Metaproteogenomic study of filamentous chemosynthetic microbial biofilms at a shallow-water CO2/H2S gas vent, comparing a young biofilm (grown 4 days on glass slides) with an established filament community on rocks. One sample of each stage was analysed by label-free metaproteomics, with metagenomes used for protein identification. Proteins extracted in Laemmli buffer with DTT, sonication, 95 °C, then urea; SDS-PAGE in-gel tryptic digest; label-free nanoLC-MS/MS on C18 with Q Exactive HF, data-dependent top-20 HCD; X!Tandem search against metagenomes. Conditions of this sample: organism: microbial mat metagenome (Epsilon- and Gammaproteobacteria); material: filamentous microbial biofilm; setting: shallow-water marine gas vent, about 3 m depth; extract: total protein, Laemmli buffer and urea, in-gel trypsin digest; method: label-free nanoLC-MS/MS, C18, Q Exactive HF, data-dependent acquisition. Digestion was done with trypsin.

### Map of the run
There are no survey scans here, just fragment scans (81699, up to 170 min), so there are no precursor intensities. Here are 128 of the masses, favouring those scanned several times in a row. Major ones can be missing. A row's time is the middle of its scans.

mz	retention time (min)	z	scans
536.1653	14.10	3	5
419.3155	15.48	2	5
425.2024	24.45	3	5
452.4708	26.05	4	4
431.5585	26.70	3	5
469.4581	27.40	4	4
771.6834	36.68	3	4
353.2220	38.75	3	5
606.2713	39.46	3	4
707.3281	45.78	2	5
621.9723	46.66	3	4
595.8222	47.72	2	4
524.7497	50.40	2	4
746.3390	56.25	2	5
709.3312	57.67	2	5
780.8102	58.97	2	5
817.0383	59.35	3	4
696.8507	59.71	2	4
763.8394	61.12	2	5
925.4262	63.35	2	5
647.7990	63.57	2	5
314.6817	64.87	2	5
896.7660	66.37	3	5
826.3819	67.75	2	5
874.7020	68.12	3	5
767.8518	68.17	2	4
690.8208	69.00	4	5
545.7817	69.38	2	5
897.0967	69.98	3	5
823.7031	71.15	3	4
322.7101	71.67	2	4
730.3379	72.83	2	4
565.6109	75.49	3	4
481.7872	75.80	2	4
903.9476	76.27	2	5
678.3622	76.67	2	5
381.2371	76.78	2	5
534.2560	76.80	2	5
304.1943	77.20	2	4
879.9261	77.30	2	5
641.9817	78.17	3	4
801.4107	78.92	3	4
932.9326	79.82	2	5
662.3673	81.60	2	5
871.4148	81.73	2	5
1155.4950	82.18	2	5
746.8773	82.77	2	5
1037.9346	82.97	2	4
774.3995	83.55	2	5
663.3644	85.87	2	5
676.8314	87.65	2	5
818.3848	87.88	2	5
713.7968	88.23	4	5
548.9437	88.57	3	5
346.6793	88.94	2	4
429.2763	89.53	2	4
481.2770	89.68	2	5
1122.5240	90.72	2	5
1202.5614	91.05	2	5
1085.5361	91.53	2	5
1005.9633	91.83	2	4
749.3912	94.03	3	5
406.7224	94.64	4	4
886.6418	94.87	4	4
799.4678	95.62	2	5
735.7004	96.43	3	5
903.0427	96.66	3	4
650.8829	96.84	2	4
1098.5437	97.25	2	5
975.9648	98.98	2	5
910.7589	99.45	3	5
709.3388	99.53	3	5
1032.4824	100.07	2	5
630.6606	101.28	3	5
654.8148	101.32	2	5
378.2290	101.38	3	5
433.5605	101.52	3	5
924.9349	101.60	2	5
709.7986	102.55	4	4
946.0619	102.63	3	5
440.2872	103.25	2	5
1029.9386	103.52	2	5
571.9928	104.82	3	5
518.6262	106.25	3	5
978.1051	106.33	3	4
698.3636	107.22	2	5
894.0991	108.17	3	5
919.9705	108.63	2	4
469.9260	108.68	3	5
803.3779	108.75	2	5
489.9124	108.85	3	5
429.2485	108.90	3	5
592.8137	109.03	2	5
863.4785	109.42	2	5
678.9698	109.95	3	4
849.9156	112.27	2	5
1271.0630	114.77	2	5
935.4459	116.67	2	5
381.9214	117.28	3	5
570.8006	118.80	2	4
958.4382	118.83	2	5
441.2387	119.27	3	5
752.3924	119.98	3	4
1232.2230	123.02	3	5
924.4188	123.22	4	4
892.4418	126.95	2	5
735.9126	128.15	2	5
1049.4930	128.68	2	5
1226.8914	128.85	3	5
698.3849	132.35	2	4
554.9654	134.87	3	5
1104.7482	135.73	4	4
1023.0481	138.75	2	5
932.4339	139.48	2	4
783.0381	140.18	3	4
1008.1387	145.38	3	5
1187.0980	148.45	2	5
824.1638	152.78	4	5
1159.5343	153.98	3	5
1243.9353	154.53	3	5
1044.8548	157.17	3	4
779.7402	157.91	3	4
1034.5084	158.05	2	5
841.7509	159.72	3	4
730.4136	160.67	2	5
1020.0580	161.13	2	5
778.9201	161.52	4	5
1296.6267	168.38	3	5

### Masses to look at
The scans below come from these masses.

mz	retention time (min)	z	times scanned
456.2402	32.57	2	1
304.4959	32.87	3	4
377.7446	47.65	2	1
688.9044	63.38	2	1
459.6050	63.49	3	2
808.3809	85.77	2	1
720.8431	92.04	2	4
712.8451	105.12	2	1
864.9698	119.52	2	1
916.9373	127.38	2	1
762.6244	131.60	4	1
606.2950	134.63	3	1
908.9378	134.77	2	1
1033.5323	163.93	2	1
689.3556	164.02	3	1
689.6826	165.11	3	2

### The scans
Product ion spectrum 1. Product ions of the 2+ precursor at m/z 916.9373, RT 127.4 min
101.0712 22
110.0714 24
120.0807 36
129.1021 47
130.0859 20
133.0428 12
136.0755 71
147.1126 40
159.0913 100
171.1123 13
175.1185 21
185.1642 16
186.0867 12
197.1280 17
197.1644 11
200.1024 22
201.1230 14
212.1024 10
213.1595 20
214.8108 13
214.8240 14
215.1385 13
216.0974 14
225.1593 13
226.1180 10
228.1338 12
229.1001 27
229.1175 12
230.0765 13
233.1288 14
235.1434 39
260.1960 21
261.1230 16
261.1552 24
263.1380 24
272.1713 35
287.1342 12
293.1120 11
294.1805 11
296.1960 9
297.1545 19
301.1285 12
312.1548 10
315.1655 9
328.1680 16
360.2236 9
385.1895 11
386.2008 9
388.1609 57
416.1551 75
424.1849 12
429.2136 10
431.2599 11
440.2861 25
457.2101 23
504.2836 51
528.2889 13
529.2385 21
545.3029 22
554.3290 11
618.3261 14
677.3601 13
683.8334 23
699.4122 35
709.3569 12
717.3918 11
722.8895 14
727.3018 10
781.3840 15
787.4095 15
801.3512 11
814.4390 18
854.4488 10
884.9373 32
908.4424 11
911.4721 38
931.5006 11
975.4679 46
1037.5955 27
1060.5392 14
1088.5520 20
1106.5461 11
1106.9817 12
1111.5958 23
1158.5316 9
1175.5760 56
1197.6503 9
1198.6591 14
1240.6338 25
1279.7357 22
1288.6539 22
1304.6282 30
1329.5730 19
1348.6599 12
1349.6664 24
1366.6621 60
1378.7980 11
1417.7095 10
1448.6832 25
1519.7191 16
Peptide call: DGGWIESIGHYNPM[Oxidation]IK
Confidence in the match: 0.99
Peak assignments:
110.07	H immonium
129.10	y1-H2O
130.09	y1-NH3
136.08	Y immonium
147.11	y1
159.09	W immonium
230.08	b3
260.20	y2
301.13	internal GGW
388.16	a4
416.16	b4
429.21	internal WIE
440.29	y4-CH4SO
504.28	y4
529.24	b5
554.33	y5-CH4SO
618.33	y5
677.36	y12-CH4SO(2+)
709.36	y12(2+)
717.39	y6-CH4SO
727.30	b7-H2O
781.38	y6
854.45	y7-CH4SO
884.94	parent-CH4SO(2+)
911.47	y8-CH4SO
975.47	y8
1088.55	y9
1175.58	y10
1240.63	y11-CH4SO
1304.63	y11
1329.57	b12
1417.71	y12

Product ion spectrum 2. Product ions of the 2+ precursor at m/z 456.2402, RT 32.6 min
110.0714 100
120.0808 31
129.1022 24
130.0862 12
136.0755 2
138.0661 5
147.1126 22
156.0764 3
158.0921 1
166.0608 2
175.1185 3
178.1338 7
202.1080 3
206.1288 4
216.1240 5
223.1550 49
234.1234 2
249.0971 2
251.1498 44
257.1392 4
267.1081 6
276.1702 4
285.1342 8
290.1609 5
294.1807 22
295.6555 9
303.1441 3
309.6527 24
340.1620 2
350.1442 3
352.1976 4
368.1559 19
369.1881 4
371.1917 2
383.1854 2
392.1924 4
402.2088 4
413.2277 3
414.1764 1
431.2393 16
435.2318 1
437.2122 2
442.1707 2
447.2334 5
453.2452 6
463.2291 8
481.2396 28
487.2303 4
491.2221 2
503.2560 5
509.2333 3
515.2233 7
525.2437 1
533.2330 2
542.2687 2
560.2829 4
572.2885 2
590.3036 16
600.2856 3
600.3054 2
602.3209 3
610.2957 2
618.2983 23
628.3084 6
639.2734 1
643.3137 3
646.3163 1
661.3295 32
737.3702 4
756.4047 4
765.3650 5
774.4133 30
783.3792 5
Peptide call: HLTEHFK
Confidence in the match: 0.99
Peak assignments:
110.07	H immonium
120.08	F immonium
129.10	y1-H2O
130.09	y1-NH3
147.11	y1
223.16	a2
249.10	internal EH-H2O
251.15	b2
257.14	internal HF-CO
267.11	internal EH
276.17	y2-H2O
285.13	internal HF
294.18	y2
309.65	b5(2+)
350.14	internal TEH-H2O
352.20	b3
368.16	internal TEH
383.19	b6(2+)
413.23	y3-H2O
414.18	internal EHF
431.24	y3
447.23	parent-H2O(2+)
453.25	a4
463.23	b4-H2O
481.24	b4
515.22	internal TEHF
542.27	y4-H2O
560.28	y4
590.30	a5
600.29	b5-H2O
618.30	b5
643.31	y5-H2O
661.33	y5
737.37	a6
756.40	y6-H2O
765.37	b6
774.41	y6

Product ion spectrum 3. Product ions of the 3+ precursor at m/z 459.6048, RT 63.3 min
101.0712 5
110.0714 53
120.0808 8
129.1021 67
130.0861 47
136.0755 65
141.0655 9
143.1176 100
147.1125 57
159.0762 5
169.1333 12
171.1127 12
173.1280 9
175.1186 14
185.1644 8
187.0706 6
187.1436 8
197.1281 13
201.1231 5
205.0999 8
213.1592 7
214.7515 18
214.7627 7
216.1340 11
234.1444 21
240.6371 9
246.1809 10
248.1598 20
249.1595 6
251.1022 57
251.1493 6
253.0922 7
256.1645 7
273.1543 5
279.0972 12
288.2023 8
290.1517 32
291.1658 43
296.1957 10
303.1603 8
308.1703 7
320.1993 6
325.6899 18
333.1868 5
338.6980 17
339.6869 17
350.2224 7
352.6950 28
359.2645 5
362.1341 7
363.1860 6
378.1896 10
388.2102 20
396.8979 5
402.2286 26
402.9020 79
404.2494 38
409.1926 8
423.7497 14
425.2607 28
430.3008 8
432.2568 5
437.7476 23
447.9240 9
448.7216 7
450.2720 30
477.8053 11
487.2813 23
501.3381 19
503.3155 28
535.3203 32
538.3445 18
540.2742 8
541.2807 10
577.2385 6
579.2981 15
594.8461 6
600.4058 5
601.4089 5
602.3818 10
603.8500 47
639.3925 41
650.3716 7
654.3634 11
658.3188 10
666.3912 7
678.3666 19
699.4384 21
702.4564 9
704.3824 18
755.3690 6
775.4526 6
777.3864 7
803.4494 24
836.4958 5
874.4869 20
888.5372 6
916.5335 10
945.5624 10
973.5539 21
Peptide call: GIHDRVPVVLGSK
Confidence in the match: 0.99
Peak assignments:
110.07	H immonium
129.10	y1-H2O
130.09	y1-NH3
143.12	a2
147.11	y1
169.13	internal VP-CO
171.11	b2
185.16	internal VL-CO
197.13	internal VP
213.16	internal VL
216.13	y2-H2O
234.14	y2
251.15	internal IH
253.09	internal HD
273.15	y3-H2O
290.15	b5(2+)
291.17	y3
296.20	internal VPV
308.17	b3
339.69	b6(2+)
350.22	y7(2+)
388.21	b7(2+)
402.90	y11(3+)
404.25	y4
409.19	internal HDR
437.75	b8(2+)
477.81	y9(2+)
487.28	b9(2+)
503.32	y5
535.32	y10(2+)
579.30	b5
594.85	y11-H2O(2+)
602.38	y6
603.85	y11(2+)
650.37	a6
678.37	b6
699.44	y7
874.49	b8
945.56	a9
973.55	b9

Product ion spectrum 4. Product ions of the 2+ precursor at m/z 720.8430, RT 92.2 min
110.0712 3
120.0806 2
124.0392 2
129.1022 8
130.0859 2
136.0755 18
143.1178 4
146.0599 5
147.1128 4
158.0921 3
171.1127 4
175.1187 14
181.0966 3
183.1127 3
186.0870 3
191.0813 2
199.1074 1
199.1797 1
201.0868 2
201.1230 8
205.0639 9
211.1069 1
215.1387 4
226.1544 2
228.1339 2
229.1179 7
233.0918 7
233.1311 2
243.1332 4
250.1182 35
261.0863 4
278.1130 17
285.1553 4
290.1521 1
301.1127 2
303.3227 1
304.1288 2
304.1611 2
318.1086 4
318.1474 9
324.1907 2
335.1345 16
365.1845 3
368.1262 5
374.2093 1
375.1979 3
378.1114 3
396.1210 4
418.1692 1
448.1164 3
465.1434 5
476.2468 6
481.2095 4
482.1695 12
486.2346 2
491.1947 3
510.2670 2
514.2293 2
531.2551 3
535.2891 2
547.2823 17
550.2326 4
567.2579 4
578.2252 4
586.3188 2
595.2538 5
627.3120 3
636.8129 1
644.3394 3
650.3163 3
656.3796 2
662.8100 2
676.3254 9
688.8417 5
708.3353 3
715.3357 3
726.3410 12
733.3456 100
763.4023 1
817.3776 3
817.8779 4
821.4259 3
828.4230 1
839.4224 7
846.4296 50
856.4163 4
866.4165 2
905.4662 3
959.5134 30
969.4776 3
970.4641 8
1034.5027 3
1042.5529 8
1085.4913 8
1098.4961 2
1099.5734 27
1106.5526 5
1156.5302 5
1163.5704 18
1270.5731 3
Peptide call: NYGM[Oxidation]LIGEATAER
Confidence in the match: 0.99
Peak assignments:
136.08	Y immonium
143.12	internal IG-CO
158.09	y1-NH3
171.11	internal IG
175.12	y1
201.09	internal EA
205.06	internal GM[Oxidation]
250.12	a2
261.09	b2-NH3
278.11	b2
304.16	y2
318.11	b3-NH3
318.15	internal GM[Oxidation]L
335.13	b3
368.13	internal YGM[Oxidation]
374.21	internal M[Oxidation]LI
375.20	y3
418.17	b4-CH4SO
465.14	b4-NH3
476.25	y4
481.21	internal YGM[Oxidation]L
482.17	b4
531.26	b5-CH4SO
547.28	y5
567.26	a5
578.23	b5-NH3
595.25	b5
644.34	b6-CH4SO
676.33	y6
688.84	parent-CH4SO(2+)
708.34	b6
715.34	y7-H2O
733.35	y7
828.42	y8-H2O
846.43	y8
959.51	y9
1042.55	y10-CH4SO
1099.57	y11-CH4SO
1106.55	y10
1163.57	y11

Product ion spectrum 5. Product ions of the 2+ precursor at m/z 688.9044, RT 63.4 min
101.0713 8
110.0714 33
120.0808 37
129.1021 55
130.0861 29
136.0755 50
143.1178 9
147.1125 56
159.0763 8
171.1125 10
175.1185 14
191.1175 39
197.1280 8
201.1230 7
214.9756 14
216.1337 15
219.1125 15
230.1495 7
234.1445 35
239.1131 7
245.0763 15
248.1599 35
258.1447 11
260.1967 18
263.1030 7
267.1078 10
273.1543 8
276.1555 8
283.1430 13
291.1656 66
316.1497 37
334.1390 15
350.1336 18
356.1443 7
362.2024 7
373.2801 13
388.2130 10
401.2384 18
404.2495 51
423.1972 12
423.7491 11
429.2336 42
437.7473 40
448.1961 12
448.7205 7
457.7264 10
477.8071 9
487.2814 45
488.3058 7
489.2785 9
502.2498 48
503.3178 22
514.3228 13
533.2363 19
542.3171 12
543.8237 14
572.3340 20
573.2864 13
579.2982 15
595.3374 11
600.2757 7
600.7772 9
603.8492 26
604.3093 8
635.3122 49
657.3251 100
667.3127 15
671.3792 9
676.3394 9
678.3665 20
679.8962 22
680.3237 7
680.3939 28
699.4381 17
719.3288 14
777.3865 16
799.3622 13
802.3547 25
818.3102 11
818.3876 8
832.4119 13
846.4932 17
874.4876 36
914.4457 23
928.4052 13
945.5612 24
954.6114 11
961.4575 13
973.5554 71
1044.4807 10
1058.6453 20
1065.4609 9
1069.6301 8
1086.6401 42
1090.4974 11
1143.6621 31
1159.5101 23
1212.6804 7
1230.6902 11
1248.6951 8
The same neutral mass as scan 3, in a different charge state and at about the same time. Recurring here: that scan's y1, y2, y3, y4, y5, y7, y9(2+) and y11(2+).
Peptide call: GIHDRVPVVLGSK
Confidence in the match: 0.99
Peak assignments:
110.07	H immonium
129.10	y1-H2O
130.09	y1-NH3
143.12	a2
147.11	y1
171.11	b2
197.13	internal VP
216.13	y2-H2O
234.14	y2
258.14	internal LGS
273.15	y3-H2O
291.17	y3
388.21	b7(2+)
404.25	y4
423.20	b4
429.23	b8-NH3(2+)
437.75	b8(2+)
477.81	y9(2+)
487.28	b9(2+)
503.32	y5
543.82	b10(2+)
572.33	b11(2+)
579.30	b5
595.34	y11-NH3(2+)
603.85	y11(2+)
678.37	b6
679.90	parent-H2O(2+)
680.39	parent-NH3(2+)
699.44	y7
846.49	a8
874.49	b8
945.56	a9
954.61	y9
973.56	b9
1058.65	a10
1069.63	y10
1086.64	b10
1143.66	b11
1212.68	b12-H2O
1230.69	b12

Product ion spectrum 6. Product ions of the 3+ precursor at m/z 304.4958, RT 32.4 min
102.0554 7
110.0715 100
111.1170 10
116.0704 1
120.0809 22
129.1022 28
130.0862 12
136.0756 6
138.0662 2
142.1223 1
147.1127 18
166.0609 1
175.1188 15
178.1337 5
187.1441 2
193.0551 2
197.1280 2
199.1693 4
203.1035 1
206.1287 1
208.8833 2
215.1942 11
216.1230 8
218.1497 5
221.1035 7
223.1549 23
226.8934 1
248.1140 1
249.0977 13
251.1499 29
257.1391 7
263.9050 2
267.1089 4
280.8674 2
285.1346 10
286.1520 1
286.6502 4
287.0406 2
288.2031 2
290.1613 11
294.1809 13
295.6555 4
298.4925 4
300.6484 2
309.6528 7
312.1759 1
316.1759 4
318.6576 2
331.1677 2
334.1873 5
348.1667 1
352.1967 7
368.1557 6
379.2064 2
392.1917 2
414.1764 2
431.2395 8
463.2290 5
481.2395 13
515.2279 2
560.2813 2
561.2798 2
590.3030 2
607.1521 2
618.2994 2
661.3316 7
Same neutral mass as scan 2, at another charge and at about the same time. Recurring here: that scan's b4, b5, b5(2+), y1, y2, y3, y4 and y5.
Peptide call: HLTEHFK
Confidence in the match: 0.99
Peak assignments:
102.06	E immonium
110.07	H immonium
120.08	F immonium
129.10	y1-H2O
130.09	y1-NH3
147.11	y1
216.12	y3(2+)
223.15	a2
249.10	internal EH-H2O
251.15	b2
257.14	internal HF-CO
267.11	internal EH
285.13	internal HF
294.18	y2
298.49	parent-H2O(3+)
300.65	b5-H2O(2+)
309.65	b5(2+)
331.17	y5(2+)
334.19	b3-H2O
352.20	b3
368.16	internal TEH
414.18	internal EHF
431.24	y3
463.23	b4-H2O
481.24	b4
515.23	internal TEHF
560.28	y4
590.30	a5
618.30	b5
661.33	y5

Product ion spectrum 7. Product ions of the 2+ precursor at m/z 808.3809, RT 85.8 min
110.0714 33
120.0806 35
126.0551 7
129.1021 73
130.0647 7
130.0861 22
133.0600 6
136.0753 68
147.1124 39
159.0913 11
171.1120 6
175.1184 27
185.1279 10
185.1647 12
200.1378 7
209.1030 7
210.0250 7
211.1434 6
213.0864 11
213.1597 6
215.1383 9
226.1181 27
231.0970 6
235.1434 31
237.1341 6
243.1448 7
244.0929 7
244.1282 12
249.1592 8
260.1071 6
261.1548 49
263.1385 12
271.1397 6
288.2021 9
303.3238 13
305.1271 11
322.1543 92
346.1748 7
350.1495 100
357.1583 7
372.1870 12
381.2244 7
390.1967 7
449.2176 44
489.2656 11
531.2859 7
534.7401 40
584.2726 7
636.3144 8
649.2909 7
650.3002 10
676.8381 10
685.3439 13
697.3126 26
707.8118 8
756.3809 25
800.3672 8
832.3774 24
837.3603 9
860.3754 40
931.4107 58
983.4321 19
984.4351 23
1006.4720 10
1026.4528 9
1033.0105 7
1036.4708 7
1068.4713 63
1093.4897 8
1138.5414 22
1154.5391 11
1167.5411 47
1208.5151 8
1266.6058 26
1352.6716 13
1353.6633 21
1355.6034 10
Peptide call: WYVVHAYSGYENK
Confidence in the match: 0.99
Peak assignments:
110.07	H immonium
129.10	y1-H2O
130.09	y1-NH3
136.08	Y immonium
147.11	y1
159.09	W immonium
209.10	internal HA
235.14	internal YV-CO
237.13	internal VH
243.14	y2-H2O
244.09	internal EN
244.13	y2-NH3
261.15	y2
263.14	internal YV
322.15	a2
350.15	b2
372.19	y3-H2O
390.20	y3
449.22	b3
534.74	y9(2+)
584.27	y10(2+)
685.34	b5
697.31	y6
756.38	b6
860.38	y7
931.41	y8
1006.47	b8
1068.47	y9
1167.54	y10
1266.61	y11
1355.60	b11

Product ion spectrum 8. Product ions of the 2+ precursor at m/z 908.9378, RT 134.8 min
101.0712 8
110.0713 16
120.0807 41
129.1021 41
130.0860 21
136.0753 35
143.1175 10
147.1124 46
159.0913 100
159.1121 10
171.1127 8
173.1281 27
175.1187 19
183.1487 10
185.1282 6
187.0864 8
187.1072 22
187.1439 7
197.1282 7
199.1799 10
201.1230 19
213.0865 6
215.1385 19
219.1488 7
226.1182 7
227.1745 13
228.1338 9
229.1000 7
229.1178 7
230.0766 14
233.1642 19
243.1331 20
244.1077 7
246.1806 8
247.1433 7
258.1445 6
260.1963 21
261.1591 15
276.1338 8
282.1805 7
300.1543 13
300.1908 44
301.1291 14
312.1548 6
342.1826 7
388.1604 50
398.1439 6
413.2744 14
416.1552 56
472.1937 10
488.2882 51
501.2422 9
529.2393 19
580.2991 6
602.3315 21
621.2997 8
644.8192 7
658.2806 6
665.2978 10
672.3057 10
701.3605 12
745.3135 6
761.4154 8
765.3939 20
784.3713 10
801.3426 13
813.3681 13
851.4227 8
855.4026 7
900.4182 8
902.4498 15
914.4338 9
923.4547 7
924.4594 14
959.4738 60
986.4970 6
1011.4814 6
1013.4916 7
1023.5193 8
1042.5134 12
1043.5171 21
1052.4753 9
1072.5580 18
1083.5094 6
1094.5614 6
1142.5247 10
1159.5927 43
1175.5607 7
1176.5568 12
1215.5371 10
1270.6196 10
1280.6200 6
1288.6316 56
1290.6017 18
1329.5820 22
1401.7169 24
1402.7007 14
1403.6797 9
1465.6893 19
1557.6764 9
Relative to scan 1, this peptide measures about 16.00 Da lighter. Recurring here: scan 1's b3, b4, b5, b12, y1 and y2. Moved by the same mass: that scan's y4 to 488.29, y5 to 602.33, y6 to 765.39, y8 to 959.47, y9 to 1072.56.
Peptide call: DGGWIESIGHYNPMIK
Confidence in the match: 0.99
Peak assignments:
110.07	H immonium
129.10	y1-H2O
130.09	y1-NH3
136.08	Y immonium
143.12	internal IG-CO
147.11	y1
159.09	W immonium
171.11	internal IG
173.13	internal SI-CO
201.12	internal SI
215.14	internal IE-CO
229.10	internal PM
230.08	b3
243.13	internal IE
244.11	internal GW
258.14	internal SIG
260.20	y2
301.13	internal HY
342.18	internal PMI
388.16	a4
398.14	b4-H2O
416.16	b4
472.19	internal GHYN
488.29	y4
501.24	a5
529.24	b5
580.30	y10(2+)
602.33	y5
644.82	y11(2+)
658.28	b6
665.30	b12(2+)
701.36	y12(2+)
745.31	b7
765.39	y6
851.42	y15(2+)
900.42	parent-NH3(2+)
902.45	y7
959.47	y8
1052.48	b10
1072.56	y9
1159.59	y10
1215.54	b11
1270.62	y11-H2O
1288.63	y11
1329.58	b12
1401.72	y12
1557.68	b14

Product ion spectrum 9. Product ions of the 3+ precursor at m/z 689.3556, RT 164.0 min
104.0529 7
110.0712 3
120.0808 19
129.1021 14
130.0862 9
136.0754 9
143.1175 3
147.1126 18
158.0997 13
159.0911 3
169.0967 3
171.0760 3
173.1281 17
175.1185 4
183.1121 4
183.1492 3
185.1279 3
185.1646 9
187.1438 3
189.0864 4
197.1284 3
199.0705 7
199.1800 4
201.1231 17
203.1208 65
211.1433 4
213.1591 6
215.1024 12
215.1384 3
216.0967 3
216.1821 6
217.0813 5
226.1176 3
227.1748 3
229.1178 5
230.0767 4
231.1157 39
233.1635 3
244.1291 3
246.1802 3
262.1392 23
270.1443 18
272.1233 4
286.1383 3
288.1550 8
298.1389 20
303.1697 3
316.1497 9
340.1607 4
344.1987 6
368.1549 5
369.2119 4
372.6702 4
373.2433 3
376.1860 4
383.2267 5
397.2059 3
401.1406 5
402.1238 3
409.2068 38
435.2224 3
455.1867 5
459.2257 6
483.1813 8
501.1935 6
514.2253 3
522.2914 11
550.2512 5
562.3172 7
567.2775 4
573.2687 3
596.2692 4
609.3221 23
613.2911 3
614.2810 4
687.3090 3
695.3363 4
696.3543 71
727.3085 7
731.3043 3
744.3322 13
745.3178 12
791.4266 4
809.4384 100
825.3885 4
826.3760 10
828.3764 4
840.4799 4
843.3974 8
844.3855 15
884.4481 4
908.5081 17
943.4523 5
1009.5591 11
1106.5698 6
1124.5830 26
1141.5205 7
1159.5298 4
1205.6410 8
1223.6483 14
Peptide call: MVIDGGNGVVDTVISSIFDK
Confidence in the match: 0.99
Peak assignments:
104.05	M immonium
120.08	F immonium
129.10	y1-H2O
130.09	y1-NH3
147.11	y1
173.13	internal TV-CO
183.11	internal TV-H2O
185.16	internal VI-CO
189.09	internal DT-CO
199.07	internal DT-H2O
201.12	internal TV
203.12	a2
213.16	internal VI
215.10	internal VD
217.08	internal DT
229.12	internal ID
230.08	internal DGG
231.12	b2
244.13	y2-H2O
262.14	y2
270.14	internal ISS-H2O
286.14	internal IDG
288.16	internal ISS
298.14	internal VDT-H2O
316.15	internal VDT
344.20	b3
376.19	internal IFD
409.21	y3
435.22	internal SSIF
459.23	b4
522.29	y4
573.27	b6
609.32	y5
687.31	b7
696.35	y6
727.31	b8-NH3
744.33	b8
791.43	y7-H2O
809.44	y7
825.39	b9-H2O
826.38	b9-NH3
843.40	b9
908.51	y8
1009.56	y9
1106.57	y10-H2O
1124.58	y10
1141.52	b12-NH3
1205.64	y11-H2O
1223.65	y11

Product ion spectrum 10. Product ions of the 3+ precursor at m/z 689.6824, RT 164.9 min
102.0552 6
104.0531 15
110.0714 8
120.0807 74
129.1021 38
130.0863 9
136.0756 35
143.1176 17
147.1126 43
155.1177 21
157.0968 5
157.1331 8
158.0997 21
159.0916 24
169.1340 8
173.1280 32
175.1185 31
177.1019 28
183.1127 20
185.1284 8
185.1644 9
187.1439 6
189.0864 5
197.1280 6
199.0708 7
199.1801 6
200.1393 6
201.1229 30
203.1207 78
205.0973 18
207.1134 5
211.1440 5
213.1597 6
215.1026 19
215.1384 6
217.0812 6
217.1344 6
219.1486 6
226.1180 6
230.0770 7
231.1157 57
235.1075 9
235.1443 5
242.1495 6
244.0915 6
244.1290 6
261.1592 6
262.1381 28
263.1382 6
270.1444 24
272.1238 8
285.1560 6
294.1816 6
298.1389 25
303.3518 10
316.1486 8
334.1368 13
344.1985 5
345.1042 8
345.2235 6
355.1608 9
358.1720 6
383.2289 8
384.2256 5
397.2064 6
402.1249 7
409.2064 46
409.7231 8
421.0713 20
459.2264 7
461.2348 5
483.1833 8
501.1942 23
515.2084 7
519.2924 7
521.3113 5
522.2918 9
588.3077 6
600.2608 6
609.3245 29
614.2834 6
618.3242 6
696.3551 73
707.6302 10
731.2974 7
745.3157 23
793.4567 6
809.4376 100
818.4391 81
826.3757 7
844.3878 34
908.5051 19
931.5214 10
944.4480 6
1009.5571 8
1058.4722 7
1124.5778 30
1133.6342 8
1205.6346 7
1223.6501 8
Against scan 9, this peptide measures about 0.98 Da heavier. Shared peaks include scan 9's y4, y5, y6, y7, y8, y9, y10 and y11. Moved by the same mass: scan 9's b8 to 745.32, b9 to 844.39.
Peptide call: MVIDGGN[Deamidated]GVVDTVISSIFDK
Confidence in the match: 0.95
Peak assignments:
104.05	M immonium
120.08	F immonium
129.10	y1-H2O
130.09	y1-NH3
147.11	y1
157.10	internal GV
173.13	internal TV-CO
183.11	internal TV-H2O
185.16	internal VI-CO
189.09	internal DT-CO
199.07	internal DT-H2O
201.12	internal TV
203.12	a2
213.16	internal VI
215.10	internal VD
217.08	internal DT
230.08	internal DGG
231.12	b2
244.13	y2-H2O
261.16	internal IF
262.14	y2
272.12	internal N[Deamidated]GV
298.14	internal VDT-H2O
316.15	internal VDT
344.20	b3
345.10	internal DGGN[Deamidated]
409.21	y3
459.23	b4
522.29	y4
609.32	y5
696.36	y6
745.32	b8
809.44	y7
826.38	b9-H2O
844.39	b9
908.51	y8
1009.56	y9
1058.47	b11
1124.58	y10
1205.63	y11-H2O
1223.65	y11

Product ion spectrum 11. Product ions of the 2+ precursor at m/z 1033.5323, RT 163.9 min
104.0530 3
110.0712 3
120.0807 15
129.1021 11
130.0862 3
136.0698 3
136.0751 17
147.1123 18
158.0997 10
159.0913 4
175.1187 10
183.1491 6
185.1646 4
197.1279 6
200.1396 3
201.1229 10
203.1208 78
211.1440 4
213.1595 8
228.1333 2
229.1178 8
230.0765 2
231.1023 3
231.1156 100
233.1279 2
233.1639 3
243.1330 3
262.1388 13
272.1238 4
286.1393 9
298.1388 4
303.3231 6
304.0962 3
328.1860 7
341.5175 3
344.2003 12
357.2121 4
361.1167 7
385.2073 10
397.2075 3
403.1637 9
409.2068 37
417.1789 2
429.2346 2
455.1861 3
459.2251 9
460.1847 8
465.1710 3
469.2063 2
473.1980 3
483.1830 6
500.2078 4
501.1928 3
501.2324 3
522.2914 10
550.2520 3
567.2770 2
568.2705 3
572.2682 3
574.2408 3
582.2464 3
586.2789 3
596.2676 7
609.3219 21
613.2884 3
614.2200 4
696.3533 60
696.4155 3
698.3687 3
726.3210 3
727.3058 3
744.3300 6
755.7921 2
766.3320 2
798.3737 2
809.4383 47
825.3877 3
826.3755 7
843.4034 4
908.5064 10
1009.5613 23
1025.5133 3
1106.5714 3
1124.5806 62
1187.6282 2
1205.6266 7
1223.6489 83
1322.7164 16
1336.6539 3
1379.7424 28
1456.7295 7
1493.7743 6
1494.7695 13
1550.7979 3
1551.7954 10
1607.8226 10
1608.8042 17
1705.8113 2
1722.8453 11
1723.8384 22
The same neutral mass as scan 9, at another charge and at about the same time. Recurring here: that scan's y4, y5, y6, y7, y8, y9, y10 and y11.
Peptide call: MVIDGGNGVVDTVISSIFDK
Confidence in the match: 0.99
Peak assignments:
104.05	M immonium
120.08	F immonium
129.10	y1-H2O
130.09	y1-NH3
147.11	y1
185.16	internal VI-CO
201.12	internal TV
203.12	a2
213.16	internal VI
229.12	internal ID
230.08	internal DGG
231.12	b2
262.14	y2
286.14	internal IDG
328.19	internal VID
344.20	b3
385.21	internal VIDG
409.21	y3
429.23	internal DTVI
459.23	b4
522.29	y4
609.32	y5
696.35	y6
726.32	b8-H2O
727.31	b8-NH3
744.33	b8
809.44	y7
825.39	b9-H2O
826.38	b9-NH3
843.40	b9
908.51	y8
1009.56	y9
1106.57	y10-H2O
1124.58	y10
1205.63	y11-H2O
1223.65	y11
1322.72	y12
1379.74	y13
1493.77	y14
1550.80	y15
1607.82	y16
1705.81	y17-NH3
1722.85	y17

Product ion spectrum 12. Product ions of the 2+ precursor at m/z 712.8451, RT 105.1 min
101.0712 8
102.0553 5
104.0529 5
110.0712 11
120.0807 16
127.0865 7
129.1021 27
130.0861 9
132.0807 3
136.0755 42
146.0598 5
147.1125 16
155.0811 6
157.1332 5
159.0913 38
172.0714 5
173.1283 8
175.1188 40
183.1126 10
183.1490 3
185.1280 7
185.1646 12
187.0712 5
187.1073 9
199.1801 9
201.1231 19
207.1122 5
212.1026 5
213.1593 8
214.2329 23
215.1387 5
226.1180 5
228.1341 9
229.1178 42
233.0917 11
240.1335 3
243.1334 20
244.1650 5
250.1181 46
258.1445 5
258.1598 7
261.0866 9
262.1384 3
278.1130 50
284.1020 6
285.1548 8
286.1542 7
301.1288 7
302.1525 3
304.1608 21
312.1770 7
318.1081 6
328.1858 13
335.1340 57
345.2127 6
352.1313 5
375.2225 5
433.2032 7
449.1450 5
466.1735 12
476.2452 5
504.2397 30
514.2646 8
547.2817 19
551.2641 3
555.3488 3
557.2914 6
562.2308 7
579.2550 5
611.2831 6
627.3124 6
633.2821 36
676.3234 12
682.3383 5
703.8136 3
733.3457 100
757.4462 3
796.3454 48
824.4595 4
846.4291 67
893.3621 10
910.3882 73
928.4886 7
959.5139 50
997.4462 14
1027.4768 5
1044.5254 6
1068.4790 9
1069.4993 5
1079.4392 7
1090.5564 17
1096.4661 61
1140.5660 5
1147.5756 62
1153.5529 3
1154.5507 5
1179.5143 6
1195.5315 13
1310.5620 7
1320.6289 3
Compared with scan 4, this peptide measures about 16.00 Da lighter. The peaks in common include that scan's y1, y2, y4, y5, y6, y7, y8 and y9. Shifted by that mass: that scan's b4 to 466.17, b5 to 579.26, y10 to 1090.56, y11 to 1147.58.
Peptide call: NYGMLIGEATAER
Confidence in the match: 0.99
Peak assignments:
102.06	E immonium
104.05	M immonium
136.08	Y immonium
175.12	y1
187.07	internal GE
250.12	a2
261.09	b2-NH3
278.11	b2
302.15	internal GML
304.16	y2
318.11	b3-NH3
335.13	b3
352.13	internal YGM
449.15	b4-NH3
466.17	b4
476.25	y4
547.28	y5
551.26	a5
562.23	b5-NH3
579.26	b5
676.32	y6
733.35	y7
846.43	y8
959.51	y9
1090.56	y10
1147.58	y11

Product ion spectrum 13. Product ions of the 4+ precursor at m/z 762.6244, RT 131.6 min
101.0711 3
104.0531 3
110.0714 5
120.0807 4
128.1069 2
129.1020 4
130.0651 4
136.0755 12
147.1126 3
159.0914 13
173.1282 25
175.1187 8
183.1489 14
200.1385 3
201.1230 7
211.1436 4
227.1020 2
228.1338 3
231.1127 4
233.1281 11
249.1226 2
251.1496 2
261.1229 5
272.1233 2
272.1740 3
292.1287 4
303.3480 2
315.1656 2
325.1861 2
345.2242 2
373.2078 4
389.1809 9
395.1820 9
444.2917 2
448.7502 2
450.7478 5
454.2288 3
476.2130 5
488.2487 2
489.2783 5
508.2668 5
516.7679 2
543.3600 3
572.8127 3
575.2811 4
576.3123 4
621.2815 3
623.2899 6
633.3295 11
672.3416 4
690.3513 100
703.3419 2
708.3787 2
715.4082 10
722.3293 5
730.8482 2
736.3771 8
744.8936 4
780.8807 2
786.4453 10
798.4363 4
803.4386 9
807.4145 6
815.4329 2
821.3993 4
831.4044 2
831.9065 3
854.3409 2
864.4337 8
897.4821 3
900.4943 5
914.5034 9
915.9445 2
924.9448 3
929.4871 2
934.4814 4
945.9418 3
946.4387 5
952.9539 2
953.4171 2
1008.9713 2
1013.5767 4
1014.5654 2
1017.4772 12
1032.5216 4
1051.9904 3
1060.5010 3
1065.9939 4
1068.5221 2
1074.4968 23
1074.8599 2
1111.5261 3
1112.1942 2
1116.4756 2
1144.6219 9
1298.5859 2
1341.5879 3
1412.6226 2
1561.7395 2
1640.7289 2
Peptide call: WAHIDIAGPAYVEHTWGENPIGGSGVGVR picked at isotope +2
Confidence in the match: 0.50
Other contenders: WAHIDIAGPAYVEHTWGEN[Deamidated]PIGGSGVGVR picked at isotope +1 (0.40)
Peak assignments (top candidate):
110.07	H immonium
136.08	Y immonium
159.09	W immonium
175.12	y1
228.13	internal IGG
315.17	internal IGGS
325.19	internal NPI
389.18	internal GPAY
395.18	b3
454.23	internal ENPI
508.27	b4
516.77	b10(2+)
623.29	b5
703.34	b13-H2O(2+)
708.38	a6
736.38	b6
780.88	b14(2+)
807.41	b7
831.40	b15(2+)
831.91	b15(2+) 13C
864.43	b8
952.95	b17(2+)
1017.48	b18(2+)
1032.52	b10
1065.99	b19-NH3(2+)
1074.50	b19(2+)
1111.53	y22-NH3(2+)

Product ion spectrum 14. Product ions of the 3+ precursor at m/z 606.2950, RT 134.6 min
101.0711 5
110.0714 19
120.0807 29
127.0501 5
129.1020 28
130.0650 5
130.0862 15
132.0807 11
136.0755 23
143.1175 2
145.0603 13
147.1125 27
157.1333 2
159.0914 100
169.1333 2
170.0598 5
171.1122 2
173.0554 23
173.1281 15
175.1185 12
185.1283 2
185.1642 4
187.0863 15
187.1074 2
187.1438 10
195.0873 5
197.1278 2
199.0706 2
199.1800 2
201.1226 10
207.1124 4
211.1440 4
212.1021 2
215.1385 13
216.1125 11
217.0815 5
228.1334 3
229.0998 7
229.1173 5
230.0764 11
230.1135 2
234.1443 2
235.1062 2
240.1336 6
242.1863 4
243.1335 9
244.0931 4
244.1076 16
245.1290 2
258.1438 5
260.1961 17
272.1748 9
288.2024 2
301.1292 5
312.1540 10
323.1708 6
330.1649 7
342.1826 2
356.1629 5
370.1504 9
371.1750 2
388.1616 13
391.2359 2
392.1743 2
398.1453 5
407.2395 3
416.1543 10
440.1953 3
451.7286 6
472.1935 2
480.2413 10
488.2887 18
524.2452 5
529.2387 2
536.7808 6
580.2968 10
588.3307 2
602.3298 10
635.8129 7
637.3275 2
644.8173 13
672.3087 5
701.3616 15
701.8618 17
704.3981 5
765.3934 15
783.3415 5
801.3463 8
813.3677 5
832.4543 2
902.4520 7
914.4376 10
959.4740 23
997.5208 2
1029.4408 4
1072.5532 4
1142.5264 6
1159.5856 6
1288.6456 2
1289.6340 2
Same neutral mass as scan 8, at another charge and at about the same time. Shared peaks include scan 8's y6, y7, y8, y9, y10, y10(2+), y11(2+) and y12(2+).
Peptide call: DGGWIESIGHYNPMIK
Confidence in the match: 0.99
Peak assignments:
110.07	H immonium
129.10	y1-H2O
130.09	y1-NH3
136.08	Y immonium
143.12	internal IG-CO
145.06	a2
147.11	y1
159.09	W immonium
171.11	internal IG
173.06	b2
173.13	internal SI-CO
195.09	internal GH
199.07	internal ES-H2O
201.12	internal SI
212.10	internal NP
215.14	internal IE-CO
216.11	internal GW-CO
217.08	internal ES
229.10	internal PM
230.08	b3
240.13	internal SIG-H2O
242.19	y2-H2O
243.13	internal IE
244.11	internal GW
245.13	internal MI
258.14	internal SIG
260.20	y2
301.13	internal HY
312.15	internal IES-H2O
330.16	internal IES
342.18	internal PMI
388.16	a4
391.24	y3
398.15	b4-H2O
416.15	b4
451.73	y7(2+)
472.19	internal GHYN
480.24	y8(2+)
488.29	y4
529.24	b5
536.78	y9(2+)
580.30	y10(2+)
602.33	y5
635.81	y11-H2O(2+)
644.82	y11(2+)
701.36	y12(2+)
701.86	y12(2+) 13C
765.39	y6
902.45	y7
959.47	y8
1072.55	y9
1159.59	y10

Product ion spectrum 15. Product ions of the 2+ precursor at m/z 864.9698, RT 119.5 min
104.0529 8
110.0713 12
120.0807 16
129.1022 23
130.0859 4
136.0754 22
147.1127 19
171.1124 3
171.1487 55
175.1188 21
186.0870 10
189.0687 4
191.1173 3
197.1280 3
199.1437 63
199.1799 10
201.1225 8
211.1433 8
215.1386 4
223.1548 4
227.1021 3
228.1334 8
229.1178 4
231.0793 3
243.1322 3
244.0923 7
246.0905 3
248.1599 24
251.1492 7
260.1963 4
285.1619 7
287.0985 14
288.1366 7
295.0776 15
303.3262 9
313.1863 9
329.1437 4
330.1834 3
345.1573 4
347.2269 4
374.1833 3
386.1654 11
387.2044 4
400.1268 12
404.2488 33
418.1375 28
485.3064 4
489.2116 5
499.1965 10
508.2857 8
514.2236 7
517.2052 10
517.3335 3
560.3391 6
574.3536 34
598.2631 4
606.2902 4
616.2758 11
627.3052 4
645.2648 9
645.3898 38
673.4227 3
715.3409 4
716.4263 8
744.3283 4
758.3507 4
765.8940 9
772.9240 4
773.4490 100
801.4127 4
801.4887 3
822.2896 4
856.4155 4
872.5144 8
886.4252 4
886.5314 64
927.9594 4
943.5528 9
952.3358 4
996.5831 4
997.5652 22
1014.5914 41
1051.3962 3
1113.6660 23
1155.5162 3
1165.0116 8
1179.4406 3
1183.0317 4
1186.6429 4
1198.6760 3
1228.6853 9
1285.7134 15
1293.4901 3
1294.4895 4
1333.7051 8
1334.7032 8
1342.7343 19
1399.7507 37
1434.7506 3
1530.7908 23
Peptide call: VVMGGGDVQLGAAGLGVTK
Confidence in the match: 0.99
Peak assignments:
104.05	M immonium
129.10	y1-H2O
130.09	y1-NH3
147.11	y1
171.11	internal LG
171.15	a2
189.07	internal MG
199.14	b2
201.12	internal VT
228.13	internal VQ
246.09	internal MGG
248.16	y2
287.10	internal GGGD
288.14	internal VMG
313.19	internal LGAA
329.14	internal GGDV
330.18	b3
345.16	internal VMGG
347.23	y3
387.20	b4
404.25	y4
517.33	y5
574.35	y6
598.26	b7-H2O
616.28	b7
645.39	y7
715.34	b8
716.43	y8
765.89	y17(2+)
773.45	y9
886.53	y10
996.58	y11-H2O
997.57	y11-NH3
1014.59	y11
1113.67	y12
1228.69	y13
1285.71	y14
1342.73	y15
1399.75	y16
1530.79	y17

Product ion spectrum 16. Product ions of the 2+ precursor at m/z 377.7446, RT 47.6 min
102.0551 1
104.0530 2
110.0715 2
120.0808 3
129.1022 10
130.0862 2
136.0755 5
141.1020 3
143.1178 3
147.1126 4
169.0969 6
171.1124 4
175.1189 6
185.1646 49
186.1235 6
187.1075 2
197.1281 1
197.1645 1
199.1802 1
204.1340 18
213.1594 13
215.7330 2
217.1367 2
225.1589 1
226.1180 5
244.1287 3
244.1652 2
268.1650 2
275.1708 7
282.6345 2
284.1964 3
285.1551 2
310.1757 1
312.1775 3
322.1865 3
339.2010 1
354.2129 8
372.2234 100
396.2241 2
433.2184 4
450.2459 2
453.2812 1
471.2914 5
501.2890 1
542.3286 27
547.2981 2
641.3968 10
Peptide call: IVAVPAGK
Confidence in the match: 0.98
Peak assignments:
129.10	y1-H2O
130.09	y1-NH3
141.10	internal PA-CO
143.12	internal VA-CO
147.11	y1
169.10	internal PA
171.11	internal VA
185.16	a2
186.12	y2-H2O
187.11	y2-NH3
197.13	internal VP
204.13	y2
213.16	b2
226.12	internal PAG
268.17	internal AVP
275.17	y3
284.20	b3
339.20	internal AVPA
354.21	y4-H2O
372.22	y4
471.29	y5
542.33	y6
641.40	y7

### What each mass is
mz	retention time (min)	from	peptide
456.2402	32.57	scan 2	HLTEHFK
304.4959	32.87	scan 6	HLTEHFK
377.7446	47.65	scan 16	IVAVPAGK
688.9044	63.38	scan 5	GIHDRVPVVLGSK
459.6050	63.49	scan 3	GIHDRVPVVLGSK
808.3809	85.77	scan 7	WYVVHAYSGYENK
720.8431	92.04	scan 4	NYGM[Oxidation]LIGEATAER
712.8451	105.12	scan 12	NYGMLIGEATAER
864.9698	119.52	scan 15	VVMGGGDVQLGAAGLGVTK
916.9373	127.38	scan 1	DGGWIESIGHYNPM[Oxidation]IK
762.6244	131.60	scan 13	WAHIDIAGPAYVEHTWGENPIGGSGVGVR picked at isotope +2 (uncertain)
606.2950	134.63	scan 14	DGGWIESIGHYNPMIK
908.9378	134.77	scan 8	DGGWIESIGHYNPMIK
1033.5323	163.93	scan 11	MVIDGGNGVVDTVISSIFDK
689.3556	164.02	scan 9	MVIDGGNGVVDTVISSIFDK
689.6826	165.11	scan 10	MVIDGGN[Deamidated]GVVDTVISSIFDK